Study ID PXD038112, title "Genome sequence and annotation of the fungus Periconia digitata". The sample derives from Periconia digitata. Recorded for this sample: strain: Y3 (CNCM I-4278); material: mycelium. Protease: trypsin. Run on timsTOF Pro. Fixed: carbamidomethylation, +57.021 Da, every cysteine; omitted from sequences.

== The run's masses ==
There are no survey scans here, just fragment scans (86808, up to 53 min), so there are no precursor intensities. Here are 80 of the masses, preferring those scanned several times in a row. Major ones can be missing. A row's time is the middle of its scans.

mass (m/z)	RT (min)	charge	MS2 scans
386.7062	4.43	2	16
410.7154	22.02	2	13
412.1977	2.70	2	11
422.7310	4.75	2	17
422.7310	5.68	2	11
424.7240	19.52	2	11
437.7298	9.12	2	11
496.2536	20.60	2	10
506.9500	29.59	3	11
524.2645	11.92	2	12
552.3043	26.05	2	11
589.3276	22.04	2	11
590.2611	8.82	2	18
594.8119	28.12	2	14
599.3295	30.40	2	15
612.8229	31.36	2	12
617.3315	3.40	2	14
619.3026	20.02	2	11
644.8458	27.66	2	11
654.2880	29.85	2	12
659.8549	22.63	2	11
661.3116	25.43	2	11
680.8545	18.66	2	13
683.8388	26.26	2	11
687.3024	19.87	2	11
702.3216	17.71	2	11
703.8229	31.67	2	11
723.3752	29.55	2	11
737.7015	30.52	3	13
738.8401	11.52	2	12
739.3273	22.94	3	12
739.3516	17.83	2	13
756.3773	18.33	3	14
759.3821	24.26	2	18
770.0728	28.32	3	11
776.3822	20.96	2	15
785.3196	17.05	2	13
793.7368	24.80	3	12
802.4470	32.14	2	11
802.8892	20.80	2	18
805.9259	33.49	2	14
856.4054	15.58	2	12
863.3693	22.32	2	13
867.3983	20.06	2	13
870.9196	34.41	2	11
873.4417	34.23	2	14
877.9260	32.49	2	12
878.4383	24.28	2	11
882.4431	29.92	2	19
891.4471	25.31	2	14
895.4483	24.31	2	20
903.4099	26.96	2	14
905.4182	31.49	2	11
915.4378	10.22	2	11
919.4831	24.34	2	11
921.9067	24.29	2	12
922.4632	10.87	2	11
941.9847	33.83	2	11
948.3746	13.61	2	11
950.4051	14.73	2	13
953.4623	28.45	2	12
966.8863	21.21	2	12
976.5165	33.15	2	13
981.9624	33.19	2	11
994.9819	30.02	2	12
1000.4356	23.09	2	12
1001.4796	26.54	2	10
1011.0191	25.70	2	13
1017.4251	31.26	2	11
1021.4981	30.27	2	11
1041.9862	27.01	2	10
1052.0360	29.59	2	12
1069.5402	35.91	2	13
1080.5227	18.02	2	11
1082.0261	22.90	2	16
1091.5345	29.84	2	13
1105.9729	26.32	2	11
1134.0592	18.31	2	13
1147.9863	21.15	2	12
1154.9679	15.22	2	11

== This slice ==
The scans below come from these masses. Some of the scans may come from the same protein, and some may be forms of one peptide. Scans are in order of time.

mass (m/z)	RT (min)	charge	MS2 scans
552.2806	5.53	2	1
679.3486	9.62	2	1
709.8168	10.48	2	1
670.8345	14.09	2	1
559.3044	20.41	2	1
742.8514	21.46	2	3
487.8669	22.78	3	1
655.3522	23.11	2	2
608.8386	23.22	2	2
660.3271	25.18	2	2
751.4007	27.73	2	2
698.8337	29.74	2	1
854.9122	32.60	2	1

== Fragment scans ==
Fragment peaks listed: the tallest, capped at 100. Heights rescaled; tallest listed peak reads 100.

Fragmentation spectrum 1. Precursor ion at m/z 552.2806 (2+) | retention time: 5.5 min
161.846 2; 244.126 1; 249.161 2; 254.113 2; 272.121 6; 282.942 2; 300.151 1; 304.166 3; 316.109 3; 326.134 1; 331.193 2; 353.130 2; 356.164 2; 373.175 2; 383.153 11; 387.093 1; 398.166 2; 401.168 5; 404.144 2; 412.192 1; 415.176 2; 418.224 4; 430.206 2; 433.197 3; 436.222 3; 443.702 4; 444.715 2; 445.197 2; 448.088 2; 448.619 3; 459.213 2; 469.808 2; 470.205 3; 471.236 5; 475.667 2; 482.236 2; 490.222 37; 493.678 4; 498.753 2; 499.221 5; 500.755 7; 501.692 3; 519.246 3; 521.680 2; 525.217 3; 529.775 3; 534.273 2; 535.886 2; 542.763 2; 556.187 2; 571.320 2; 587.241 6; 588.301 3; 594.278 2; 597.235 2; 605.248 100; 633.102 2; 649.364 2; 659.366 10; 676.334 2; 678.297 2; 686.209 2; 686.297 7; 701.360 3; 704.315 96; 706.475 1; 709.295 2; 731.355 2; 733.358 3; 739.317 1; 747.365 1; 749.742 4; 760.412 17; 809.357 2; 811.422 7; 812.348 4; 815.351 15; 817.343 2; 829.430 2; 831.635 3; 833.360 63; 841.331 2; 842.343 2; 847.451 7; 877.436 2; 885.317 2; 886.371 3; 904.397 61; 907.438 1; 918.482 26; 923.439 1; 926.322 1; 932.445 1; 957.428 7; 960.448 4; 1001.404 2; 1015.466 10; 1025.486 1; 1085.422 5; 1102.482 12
Explained peaks: y3 (331.193), y4 (418.224), b5 (445.197), y7 (659.366), y8 (760.412), y9-H2O (829.430), y9 (847.451), y10 (918.482)
Top hit: ANASTAVASPSK
How sure: leaning
Source protein: Uncharacterized protein (PDIGIT_LOCUS14485, A0A9W4UT07), if the peptide is right

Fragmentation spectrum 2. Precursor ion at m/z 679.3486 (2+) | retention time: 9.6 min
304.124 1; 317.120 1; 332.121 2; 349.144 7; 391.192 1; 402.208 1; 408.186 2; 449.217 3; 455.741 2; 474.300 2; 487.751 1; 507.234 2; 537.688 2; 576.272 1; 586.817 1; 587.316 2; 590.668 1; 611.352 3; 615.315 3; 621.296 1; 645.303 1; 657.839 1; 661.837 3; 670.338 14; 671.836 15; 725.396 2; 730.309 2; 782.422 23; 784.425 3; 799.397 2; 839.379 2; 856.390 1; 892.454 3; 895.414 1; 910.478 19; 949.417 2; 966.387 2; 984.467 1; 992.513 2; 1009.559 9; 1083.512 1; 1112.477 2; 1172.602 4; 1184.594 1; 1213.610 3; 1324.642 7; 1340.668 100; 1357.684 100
Explained peaks: b3-NH3 (332.121), b3 (349.144), internal YVQ (391.192), y8^2+ (455.741), y4 (474.300), b5 (576.272), y10^2+ (586.817), y5 (611.352), y11^2+ (615.315), precursor-H2O^2+ (670.338), y6 (725.396), b7-NH3 (730.309), y7 (782.422), y8-H2O (892.454), y8 (910.478), y9-NH3 (992.513), y9 (1009.559), y10 (1172.602), precursor (1357.684)
Top hit: QGYVQGNHVVTR
How sure: confident
Source protein: Uncharacterized protein (PDIGIT_LOCUS14485, A0A9W4UT07)

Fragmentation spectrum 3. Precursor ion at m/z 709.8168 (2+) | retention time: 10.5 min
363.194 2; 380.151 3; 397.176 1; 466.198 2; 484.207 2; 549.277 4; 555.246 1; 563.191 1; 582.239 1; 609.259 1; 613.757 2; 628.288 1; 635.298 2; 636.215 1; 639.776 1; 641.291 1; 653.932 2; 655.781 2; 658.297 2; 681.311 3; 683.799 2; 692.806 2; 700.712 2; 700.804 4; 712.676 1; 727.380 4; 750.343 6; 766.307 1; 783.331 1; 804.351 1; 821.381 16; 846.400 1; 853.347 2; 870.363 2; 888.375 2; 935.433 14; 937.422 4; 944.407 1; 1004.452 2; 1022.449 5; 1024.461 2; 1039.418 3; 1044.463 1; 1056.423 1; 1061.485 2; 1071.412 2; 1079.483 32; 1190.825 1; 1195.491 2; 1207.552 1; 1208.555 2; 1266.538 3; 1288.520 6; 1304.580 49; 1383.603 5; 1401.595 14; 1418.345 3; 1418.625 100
Explained peaks: nothing assigned
Top hit: no peptide assigned

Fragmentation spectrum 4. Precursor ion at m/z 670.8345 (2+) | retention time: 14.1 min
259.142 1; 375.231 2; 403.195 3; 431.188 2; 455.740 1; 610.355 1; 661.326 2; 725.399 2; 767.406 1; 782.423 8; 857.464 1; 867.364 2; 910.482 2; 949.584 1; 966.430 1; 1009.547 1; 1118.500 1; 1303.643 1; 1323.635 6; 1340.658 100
Against scan 2, this peptide measures about 17.03 Da lighter. Recurring here: that scan's y6, y7, y8, y8^2+ and y9.
Explained peaks: y2-NH3 (259.142), y3 (375.231), a4 (403.195), b4 (431.188), y8^2+ (455.740), y6 (725.399), y7 (782.423), b8 (867.364), y8 (910.482), b9 (966.430), y9 (1009.547), precursor (1340.658)
Top hit: [-17.0265]-QGYVQGNHVVTR
How sure: confident
Source protein: Uncharacterized protein (PDIGIT_LOCUS14485, A0A9W4UT07)

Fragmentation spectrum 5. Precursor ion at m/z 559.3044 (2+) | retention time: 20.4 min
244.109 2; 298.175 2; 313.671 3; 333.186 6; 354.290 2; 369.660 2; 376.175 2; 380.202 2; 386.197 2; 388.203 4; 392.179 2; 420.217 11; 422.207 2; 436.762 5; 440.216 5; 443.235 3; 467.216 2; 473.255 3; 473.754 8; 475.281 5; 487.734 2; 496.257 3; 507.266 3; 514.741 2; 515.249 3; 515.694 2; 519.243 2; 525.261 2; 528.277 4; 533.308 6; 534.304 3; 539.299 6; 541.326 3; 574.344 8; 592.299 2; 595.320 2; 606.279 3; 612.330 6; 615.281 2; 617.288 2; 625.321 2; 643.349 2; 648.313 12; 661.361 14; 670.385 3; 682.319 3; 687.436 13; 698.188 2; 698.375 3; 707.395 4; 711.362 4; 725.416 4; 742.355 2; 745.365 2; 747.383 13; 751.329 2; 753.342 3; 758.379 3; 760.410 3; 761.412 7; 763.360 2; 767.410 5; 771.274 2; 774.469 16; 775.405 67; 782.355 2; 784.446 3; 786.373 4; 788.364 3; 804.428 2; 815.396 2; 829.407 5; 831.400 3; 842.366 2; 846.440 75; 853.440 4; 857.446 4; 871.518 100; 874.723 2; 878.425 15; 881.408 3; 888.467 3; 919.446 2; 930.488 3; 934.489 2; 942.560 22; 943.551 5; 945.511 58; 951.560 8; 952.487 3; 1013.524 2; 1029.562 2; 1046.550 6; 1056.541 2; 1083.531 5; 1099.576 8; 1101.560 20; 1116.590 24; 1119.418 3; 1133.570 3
Explained peaks: y2 (333.186), internal TVAN (386.197), y6^2+ (388.203), y3 (420.217), b5-NH3 (440.216), y8^2+ (473.255), y4 (533.308), y5-H2O (643.349), y5 (661.361), a7 (670.385), b7 (698.375), y6-NH3 (758.379), b8-H2O (767.410), y6 (775.405), y7-NH3 (829.407), y7 (846.440), y8 (945.511), y9 (1046.550)
Top hit: ATVANQLSWK
How sure: confident
Source protein: Uncharacterized protein (PDIGIT_LOCUS14331, A0A9W4UQJ1)

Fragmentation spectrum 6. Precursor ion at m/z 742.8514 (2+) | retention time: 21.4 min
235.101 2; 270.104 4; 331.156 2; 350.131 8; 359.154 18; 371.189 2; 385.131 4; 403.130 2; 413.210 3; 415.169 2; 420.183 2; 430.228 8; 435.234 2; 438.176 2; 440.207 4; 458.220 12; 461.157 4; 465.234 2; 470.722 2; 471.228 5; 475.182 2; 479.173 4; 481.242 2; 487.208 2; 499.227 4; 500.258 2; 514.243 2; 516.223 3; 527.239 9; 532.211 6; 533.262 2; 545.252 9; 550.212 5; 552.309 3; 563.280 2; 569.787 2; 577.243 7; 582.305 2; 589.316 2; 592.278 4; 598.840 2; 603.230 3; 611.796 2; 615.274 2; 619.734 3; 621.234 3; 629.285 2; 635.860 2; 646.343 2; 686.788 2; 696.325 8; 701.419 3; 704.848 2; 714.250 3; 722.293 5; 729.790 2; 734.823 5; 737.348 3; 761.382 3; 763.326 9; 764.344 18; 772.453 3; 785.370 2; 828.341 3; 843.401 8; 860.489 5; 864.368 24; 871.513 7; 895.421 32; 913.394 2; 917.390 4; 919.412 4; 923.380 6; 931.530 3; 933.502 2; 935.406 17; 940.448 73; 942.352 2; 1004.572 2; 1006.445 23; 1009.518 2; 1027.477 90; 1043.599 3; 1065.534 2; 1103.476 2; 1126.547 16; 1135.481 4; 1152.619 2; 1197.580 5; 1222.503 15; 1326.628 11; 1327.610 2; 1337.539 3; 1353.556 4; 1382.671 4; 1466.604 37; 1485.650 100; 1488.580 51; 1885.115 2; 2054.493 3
Explained peaks: b3-H2O (270.104), a4 (331.156), b4 (359.154), a5 (430.228), b5-H2O (440.207), b5 (458.220), y7^2+ (470.722), y8^2+ (514.243), b6-H2O (527.239), y4 (533.262), b6 (545.252), y5 (696.325), y6 (843.401), y7 (940.448), y8 (1027.477), y9 (1126.547), y10 (1197.580), y11 (1326.628)
Top hit: ASEAVSPFYEQTR
How sure: confident
Source protein: Uncharacterized protein (PDIGIT_LOCUS14485, A0A9W4UT07)

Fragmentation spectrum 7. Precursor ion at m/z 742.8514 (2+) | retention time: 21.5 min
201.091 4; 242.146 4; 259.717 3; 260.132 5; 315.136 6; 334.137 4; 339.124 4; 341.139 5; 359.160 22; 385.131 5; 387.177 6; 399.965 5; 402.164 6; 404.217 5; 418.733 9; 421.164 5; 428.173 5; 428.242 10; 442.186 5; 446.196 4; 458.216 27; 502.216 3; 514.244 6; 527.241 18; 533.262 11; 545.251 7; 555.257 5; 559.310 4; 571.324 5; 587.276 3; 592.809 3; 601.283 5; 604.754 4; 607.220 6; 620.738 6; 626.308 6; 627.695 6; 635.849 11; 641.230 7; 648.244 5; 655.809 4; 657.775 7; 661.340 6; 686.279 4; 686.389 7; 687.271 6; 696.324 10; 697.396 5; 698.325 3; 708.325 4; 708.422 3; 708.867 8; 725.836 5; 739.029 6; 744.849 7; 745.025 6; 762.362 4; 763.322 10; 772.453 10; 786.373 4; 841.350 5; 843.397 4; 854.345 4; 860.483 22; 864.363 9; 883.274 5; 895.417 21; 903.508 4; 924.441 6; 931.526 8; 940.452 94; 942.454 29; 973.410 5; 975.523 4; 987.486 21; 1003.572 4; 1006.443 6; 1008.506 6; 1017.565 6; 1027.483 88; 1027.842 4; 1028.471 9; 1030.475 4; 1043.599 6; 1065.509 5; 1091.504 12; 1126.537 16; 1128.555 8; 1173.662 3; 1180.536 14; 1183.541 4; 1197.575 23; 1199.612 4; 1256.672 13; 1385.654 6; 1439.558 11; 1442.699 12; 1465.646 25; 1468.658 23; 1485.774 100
The same precursor as scan 6 and at about the same time. The peaks in common include that scan's y4, y5, y6, y7, y8, y8^2+, y9 and y10.
Explained peaks: b4-H2O (341.139), b4 (359.160), y3 (404.217), internal YEQ (421.164), b5 (458.216), y8^2+ (514.244), b6-H2O (527.241), y4 (533.262), b6 (545.251), y9-NH3^2+ (555.257), y5 (696.324), y12-H2O^2+ (698.325), y6 (843.397), y7 (940.452), y8 (1027.483), y9 (1126.537), y10-NH3 (1180.536), y10 (1197.575)
Top hit: ASEAVSPFYEQTR
How sure: confident
Source protein: Uncharacterized protein (PDIGIT_LOCUS14485, A0A9W4UT07)

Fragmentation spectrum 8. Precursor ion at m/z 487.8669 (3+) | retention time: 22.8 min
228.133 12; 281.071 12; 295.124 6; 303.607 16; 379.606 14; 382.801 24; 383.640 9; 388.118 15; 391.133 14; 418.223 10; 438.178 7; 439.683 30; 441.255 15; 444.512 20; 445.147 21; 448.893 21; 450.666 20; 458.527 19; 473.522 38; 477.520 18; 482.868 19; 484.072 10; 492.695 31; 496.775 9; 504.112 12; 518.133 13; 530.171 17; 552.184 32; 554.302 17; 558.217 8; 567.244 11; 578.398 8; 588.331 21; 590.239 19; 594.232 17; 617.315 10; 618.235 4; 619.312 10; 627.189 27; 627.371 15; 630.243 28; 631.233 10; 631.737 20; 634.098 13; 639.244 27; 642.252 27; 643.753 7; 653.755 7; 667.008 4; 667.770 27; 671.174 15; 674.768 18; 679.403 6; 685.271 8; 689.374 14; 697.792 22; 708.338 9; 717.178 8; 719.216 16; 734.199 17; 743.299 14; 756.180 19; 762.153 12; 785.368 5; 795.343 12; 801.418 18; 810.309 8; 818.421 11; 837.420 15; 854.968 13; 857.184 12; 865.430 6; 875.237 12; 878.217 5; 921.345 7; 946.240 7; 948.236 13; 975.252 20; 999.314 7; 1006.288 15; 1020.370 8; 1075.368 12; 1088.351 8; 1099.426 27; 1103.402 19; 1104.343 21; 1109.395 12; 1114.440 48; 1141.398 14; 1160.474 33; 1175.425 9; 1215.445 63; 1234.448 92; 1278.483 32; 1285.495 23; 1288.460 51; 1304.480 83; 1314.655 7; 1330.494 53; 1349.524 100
Explained peaks: y5 (588.331), y10-H2O^2+ (630.243), y10^2+ (639.244), y11^2+ (674.768), y6 (689.374), y7 (818.421), y9 (1114.440), y11-H2O (1330.494)
Top hit: LAYDQETDNLVK plus an iron(III) ion in place of three protons (+52.911 Da), site not determined
How sure: tentative
Source protein: Uncharacterized protein (PDIGIT_LOCUS14485, A0A9W4UT07), if the peptide is right

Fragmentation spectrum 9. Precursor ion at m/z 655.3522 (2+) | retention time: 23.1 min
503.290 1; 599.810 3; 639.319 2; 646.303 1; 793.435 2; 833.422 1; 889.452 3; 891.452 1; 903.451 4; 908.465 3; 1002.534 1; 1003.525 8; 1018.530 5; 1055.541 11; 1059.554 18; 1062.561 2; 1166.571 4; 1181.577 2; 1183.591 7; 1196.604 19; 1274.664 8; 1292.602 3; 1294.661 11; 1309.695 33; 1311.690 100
Explained peaks: y8 (889.452), y9 (1002.534), y10 (1059.554), y11 (1196.604)
Top hit: IHGLGLQEVGMR
How sure: fairly confident
Source protein: Uncharacterized protein (PDIGIT_LOCUS14485, A0A9W4UT07)

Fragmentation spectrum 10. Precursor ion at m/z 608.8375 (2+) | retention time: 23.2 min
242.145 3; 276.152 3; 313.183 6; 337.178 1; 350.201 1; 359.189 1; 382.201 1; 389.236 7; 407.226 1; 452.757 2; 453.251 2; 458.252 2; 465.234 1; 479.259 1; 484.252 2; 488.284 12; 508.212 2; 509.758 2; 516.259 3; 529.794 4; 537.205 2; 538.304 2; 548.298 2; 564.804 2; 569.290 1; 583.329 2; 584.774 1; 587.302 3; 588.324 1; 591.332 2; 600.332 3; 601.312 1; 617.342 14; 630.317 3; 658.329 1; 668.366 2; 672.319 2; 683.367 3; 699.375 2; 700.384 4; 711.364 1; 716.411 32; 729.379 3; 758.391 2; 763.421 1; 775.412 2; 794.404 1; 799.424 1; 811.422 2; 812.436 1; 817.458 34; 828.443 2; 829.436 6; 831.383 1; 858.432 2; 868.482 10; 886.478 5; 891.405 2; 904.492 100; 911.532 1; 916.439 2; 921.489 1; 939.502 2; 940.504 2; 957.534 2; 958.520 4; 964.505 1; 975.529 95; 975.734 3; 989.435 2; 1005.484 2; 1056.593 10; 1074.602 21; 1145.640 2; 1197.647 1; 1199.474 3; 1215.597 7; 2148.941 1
Explained peaks: b3 (242.145), y2 (276.152), b4 (313.183), y6-NH3^2+ (350.201), internal VAST (359.189), b5-H2O (382.201), y3 (389.236), y8^2+ (452.757), y9-H2O^2+ (479.259), y11-NH3^2+ (564.804), b7 (600.332), y5 (617.342), y6-NH3 (699.375), b8-H2O (711.364), y6 (716.411), b8 (729.379), y7 (817.458), b9 (828.443), y8-H2O (886.478), y8 (904.492), y9-H2O (957.534), y9-NH3 (958.520), y9 (975.529), y10-H2O (1056.593), y10 (1074.602), y11 (1145.640)
Top hit: AAVASTVEVLEK
How sure: confident
Source protein: Uncharacterized protein (PDIGIT_LOCUS14485, A0A9W4UT07)

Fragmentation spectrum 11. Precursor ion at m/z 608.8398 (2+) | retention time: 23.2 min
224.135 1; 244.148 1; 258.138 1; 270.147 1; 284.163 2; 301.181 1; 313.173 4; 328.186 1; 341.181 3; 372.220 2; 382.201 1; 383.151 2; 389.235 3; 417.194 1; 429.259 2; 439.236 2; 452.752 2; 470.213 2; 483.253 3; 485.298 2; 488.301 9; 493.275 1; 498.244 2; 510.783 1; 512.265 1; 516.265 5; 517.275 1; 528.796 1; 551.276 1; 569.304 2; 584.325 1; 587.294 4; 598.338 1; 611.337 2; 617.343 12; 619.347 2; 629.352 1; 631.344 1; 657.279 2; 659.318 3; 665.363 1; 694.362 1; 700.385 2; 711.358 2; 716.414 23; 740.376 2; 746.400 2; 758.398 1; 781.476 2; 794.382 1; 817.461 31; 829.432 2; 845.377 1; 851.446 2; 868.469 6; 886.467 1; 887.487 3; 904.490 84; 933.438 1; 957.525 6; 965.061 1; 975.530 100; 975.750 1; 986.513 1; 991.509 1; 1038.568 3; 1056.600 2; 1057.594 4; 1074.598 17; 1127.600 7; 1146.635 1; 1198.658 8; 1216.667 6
Same precursor as scan 10 and at about the same time. Recurring here: scan 10's y3, y5, y6, y7, y8, y8^2+, y9 and y10.
Explained peaks: b3-H2O (224.135), y2-H2O (258.138), internal VEV (328.186), b5-H2O (382.201), y3 (389.235), internal STVE (417.194), y8^2+ (452.752), b6-H2O (483.253), y4 (488.301), y10-H2O^2+ (528.796), y5 (617.343), b8-H2O (711.358), y6 (716.414), y7 (817.461), y8-H2O (886.467), y8 (904.490), y9-H2O (957.525), y9 (975.530), y10-H2O (1056.600), y10 (1074.598), precursor (1216.667)
Top hit: AAVASTVEVLEK
How sure: confident
Source protein: Uncharacterized protein (PDIGIT_LOCUS14485, A0A9W4UT07)

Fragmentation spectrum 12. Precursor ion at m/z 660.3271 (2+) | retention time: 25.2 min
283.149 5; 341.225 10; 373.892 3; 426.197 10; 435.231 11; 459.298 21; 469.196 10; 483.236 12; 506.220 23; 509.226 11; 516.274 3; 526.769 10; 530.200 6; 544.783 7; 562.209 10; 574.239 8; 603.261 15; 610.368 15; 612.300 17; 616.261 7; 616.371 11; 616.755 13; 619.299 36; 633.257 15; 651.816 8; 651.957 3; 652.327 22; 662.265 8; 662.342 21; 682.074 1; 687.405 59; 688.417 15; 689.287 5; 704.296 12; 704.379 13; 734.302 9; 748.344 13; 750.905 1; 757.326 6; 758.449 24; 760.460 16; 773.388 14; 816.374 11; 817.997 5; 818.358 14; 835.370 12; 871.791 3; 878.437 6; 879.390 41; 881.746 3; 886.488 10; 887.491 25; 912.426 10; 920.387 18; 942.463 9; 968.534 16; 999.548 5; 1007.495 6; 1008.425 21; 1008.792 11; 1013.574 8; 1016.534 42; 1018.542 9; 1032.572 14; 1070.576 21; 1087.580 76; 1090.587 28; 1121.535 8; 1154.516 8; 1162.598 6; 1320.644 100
Explained peaks: b5 (562.209), b6 (633.257), precursor-NH3^2+ (651.816), y6 (687.405), b7 (734.302), y7 (758.449), y8 (887.491), y9 (1016.534), y10 (1087.580)
Top hit: TMAEEATQGILR
How sure: confident
Source protein: Delta-aminolevulinic acid dehydratase (PDIGIT_LOCUS11356, A0A9W4UM51)
Probable co-eluting peptide: EALEMELSDER, charge 2, m/z 661.30; its peaks: y4 (506.220), y5 (619.299), y6 (748.344), b7 (816.374), y7 (879.390), y8 (1008.425)

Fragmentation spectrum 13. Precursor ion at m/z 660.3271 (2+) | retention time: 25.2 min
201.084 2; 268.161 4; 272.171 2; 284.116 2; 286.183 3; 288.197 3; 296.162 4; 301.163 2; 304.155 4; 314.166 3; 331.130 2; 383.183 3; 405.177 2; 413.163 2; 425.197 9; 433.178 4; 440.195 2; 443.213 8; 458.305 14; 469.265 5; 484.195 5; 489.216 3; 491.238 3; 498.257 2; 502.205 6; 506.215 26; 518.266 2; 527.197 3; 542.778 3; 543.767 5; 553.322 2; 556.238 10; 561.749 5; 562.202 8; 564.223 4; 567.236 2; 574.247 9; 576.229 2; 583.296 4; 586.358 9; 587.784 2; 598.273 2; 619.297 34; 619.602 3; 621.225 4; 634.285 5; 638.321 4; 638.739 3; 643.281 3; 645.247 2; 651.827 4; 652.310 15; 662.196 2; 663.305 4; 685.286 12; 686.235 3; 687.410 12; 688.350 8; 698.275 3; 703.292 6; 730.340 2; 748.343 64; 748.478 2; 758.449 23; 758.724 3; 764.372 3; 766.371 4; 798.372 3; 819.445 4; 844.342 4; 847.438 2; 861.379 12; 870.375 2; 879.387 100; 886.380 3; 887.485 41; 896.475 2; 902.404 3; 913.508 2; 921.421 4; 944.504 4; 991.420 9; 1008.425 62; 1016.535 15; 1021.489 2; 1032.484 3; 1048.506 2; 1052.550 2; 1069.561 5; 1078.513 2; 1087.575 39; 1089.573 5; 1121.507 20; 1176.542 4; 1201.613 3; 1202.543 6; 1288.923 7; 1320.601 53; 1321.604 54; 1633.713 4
The same precursor as scan 12 and at about the same time. Shared peaks include that scan's y6, y7, y8, y9 and y10.
Explained peaks: a4 (405.177), b4 (433.178), y4 (458.305), y5 (586.358), precursor-NH3^2+ (651.827), y6 (687.410), y7 (758.449), b8-H2O (844.342), y8 (887.485), y9 (1016.535), b10 (1032.484), y10-H2O (1069.561), y10 (1087.575)
Top hit: TMAEEATQGILR
How sure: confident
Source protein: Delta-aminolevulinic acid dehydratase (PDIGIT_LOCUS11356, A0A9W4UM51)
Probable co-eluting peptide: EALEMELSDER, charge 2, m/z 661.30; its peaks: b2 (201.084), b4 (443.213), y4 (506.215), b6 (703.292), y6 (748.343), y7 (879.387), y8 (1008.425), y9 (1121.507)

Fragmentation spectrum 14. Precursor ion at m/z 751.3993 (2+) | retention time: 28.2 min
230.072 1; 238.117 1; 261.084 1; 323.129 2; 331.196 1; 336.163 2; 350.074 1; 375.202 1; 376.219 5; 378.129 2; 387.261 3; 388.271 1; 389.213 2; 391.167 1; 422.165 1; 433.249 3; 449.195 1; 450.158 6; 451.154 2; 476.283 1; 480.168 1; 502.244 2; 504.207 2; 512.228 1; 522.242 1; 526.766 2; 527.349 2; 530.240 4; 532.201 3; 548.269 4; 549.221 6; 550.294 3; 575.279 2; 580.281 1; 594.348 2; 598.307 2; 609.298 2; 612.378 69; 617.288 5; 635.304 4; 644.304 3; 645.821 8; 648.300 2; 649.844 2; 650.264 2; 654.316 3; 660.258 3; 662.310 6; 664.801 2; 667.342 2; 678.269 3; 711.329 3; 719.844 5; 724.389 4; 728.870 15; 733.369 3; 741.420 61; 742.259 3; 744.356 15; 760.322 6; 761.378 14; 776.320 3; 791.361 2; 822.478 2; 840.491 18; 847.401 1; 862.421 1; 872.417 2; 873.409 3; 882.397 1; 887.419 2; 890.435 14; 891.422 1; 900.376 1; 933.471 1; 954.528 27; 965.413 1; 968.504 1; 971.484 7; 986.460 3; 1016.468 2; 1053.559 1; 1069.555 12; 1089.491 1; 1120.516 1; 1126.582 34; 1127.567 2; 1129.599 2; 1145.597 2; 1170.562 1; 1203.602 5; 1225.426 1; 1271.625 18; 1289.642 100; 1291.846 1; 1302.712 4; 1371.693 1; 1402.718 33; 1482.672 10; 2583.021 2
Explained peaks: b3 (376.219), b4 (433.249), internal YGDN (450.158), y9-NH3^2+ (526.766), b5 (548.269), y5 (612.378), b6-H2O (644.304), b6 (662.310), y6-NH3 (724.389), y6 (741.420), b7-NH3 (744.356), b7 (761.378), y7-H2O (822.478), y7 (840.491), b8-H2O (872.417), y8 (954.528), y9 (1069.555), y10 (1126.582), y11-H2O (1271.625), y11 (1289.642), y12 (1402.718)
Top hit: VLYGDNVEPQLVR
How sure: confident
Source protein: Uncharacterized protein (PDIGIT_LOCUS14485, A0A9W4UT07)

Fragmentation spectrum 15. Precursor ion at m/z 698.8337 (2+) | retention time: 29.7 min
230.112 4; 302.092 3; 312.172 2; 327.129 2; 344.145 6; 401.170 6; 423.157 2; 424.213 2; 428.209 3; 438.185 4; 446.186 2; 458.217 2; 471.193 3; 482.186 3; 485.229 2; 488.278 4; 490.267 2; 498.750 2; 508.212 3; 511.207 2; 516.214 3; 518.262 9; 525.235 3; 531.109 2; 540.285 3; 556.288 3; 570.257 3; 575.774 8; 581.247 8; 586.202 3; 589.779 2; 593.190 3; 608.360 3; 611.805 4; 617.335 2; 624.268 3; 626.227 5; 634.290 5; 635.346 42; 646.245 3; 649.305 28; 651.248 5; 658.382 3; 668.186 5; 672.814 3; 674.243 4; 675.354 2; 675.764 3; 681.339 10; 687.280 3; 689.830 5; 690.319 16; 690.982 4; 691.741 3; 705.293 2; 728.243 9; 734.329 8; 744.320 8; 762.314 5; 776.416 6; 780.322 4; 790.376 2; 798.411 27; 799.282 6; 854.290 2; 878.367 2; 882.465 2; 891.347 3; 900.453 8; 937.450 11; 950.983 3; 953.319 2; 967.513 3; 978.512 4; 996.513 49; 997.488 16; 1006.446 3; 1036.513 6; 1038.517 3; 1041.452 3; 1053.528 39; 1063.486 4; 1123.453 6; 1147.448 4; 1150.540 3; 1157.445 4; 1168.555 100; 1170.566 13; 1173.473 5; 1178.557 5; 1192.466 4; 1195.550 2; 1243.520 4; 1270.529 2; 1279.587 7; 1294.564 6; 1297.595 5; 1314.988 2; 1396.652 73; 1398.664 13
Explained peaks: b3 (344.145), b4 (401.170), y4 (488.278), y8^2+ (498.750), y9-H2O^2+ (518.262), internal YFDV (525.235), y10-H2O^2+ (575.774), b6-H2O (581.247), y5-H2O (617.335), y5 (635.346), y11^2+ (649.305), precursor-H2O^2+ (689.830), precursor-NH3^2+ (690.319), a7 (734.329), b7-H2O (744.320), b7 (762.314), y6 (798.411), y8-H2O (978.512), y8 (996.513), y9-NH3 (1036.513), y9 (1053.528), y10-H2O (1150.540), y10 (1168.555), y11-H2O (1279.587), y11 (1297.595)
Top hit: VEDGPTYFDVVR
How sure: confident
Source protein: Cytochrome c oxidase assembly protein COX20, mitochondrial (PDIGIT_LOCUS12041, A0A9W4UMW6)

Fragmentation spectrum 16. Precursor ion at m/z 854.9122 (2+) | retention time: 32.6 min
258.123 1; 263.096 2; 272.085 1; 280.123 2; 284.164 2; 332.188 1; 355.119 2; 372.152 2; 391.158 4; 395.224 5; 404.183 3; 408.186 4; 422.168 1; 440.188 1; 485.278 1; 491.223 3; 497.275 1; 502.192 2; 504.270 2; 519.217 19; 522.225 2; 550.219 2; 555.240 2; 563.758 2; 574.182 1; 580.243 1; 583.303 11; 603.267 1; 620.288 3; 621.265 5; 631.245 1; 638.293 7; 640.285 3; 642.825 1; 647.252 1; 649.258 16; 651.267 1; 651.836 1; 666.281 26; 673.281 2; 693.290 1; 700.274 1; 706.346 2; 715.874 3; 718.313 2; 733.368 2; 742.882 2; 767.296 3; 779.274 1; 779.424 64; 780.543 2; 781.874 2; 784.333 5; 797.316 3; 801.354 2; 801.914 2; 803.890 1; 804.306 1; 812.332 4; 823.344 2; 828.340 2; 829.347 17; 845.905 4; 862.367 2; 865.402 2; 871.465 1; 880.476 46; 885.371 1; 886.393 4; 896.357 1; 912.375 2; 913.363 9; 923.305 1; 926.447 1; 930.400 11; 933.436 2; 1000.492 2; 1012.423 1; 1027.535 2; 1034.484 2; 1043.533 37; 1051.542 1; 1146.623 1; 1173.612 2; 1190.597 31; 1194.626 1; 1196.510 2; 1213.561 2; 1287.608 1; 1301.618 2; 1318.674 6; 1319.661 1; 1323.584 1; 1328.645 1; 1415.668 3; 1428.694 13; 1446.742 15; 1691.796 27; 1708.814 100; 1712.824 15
Explained peaks: b2 (263.096), internal DQQ (372.152), b3 (391.158), y3 (395.224), a4 (491.223), b4-NH3 (502.192), b4 (519.217), y5 (583.303), a5 (638.293), b5-NH3 (649.258), b5 (666.281), y7 (779.424), a6 (801.354), b6-NH3 (812.332), b6 (829.347), precursor-H2O^2+ (845.905), y8 (880.476), b7-H2O (912.375), b7-NH3 (913.363), b7 (930.400), y9 (1043.533), y10 (1190.597), b10-NH3 (1196.510), b10 (1213.561), y11-NH3 (1301.618), y11 (1318.674), y12-H2O (1428.694), y12 (1446.742), precursor (1708.814)
Top hit: FDQQFYTPVSTFTK
How sure: confident
Source protein: Uncharacterized protein (PDIGIT_LOCUS14485, A0A9W4UT07)

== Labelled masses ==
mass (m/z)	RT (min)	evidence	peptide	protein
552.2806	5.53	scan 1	ANASTAVASPSK (uncertain)	Uncharacterized protein (A0A9W4UT07), if the peptide is right
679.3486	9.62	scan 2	QGYVQGNHVVTR	Uncharacterized protein (A0A9W4UT07)
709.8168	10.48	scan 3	unknown	-
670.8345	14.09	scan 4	[-17.0265]-QGYVQGNHVVTR	Uncharacterized protein (A0A9W4UT07)
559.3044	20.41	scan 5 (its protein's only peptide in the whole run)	ATVANQLSWK	Uncharacterized protein (A0A9W4UQJ1) (rests on one peptide)
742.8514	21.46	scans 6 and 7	ASEAVSPFYEQTR	Uncharacterized protein (A0A9W4UT07)
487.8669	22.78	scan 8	LAYDQETDNLVK with an iron(III) ion in place of three protons (+52.911 Da); the site is not settled (only a guess)	Uncharacterized protein (A0A9W4UT07), if the peptide is right
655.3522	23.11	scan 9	IHGLGLQEVGMR	Uncharacterized protein (A0A9W4UT07)
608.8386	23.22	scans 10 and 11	AAVASTVEVLEK	Uncharacterized protein (A0A9W4UT07)
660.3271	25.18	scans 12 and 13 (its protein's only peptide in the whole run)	TMAEEATQGILR	Delta-aminolevulinic acid dehydratase (A0A9W4UM51) (rests on one peptide)
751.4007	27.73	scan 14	VLYGDNVEPQLVR	Uncharacterized protein (A0A9W4UT07)
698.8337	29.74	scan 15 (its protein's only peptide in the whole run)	VEDGPTYFDVVR	Cytochrome c oxidase assembly protein COX20, mitochondrial (A0A9W4UMW6) (rests on one peptide)
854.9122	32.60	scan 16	FDQQFYTPVSTFTK	Uncharacterized protein (A0A9W4UT07)

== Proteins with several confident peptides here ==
- Scans 2, 4, 6, 7, 9, 10, 11, 14 and 16: 6 peptides of Uncharacterized protein (PDIGIT_LOCUS14485, A0A9W4UT07). These scans cover residues 126-139, 191-203, 227-238, 265-277 and 490-513 of its 1405 residues. Scans 1 and 8 may belong here too.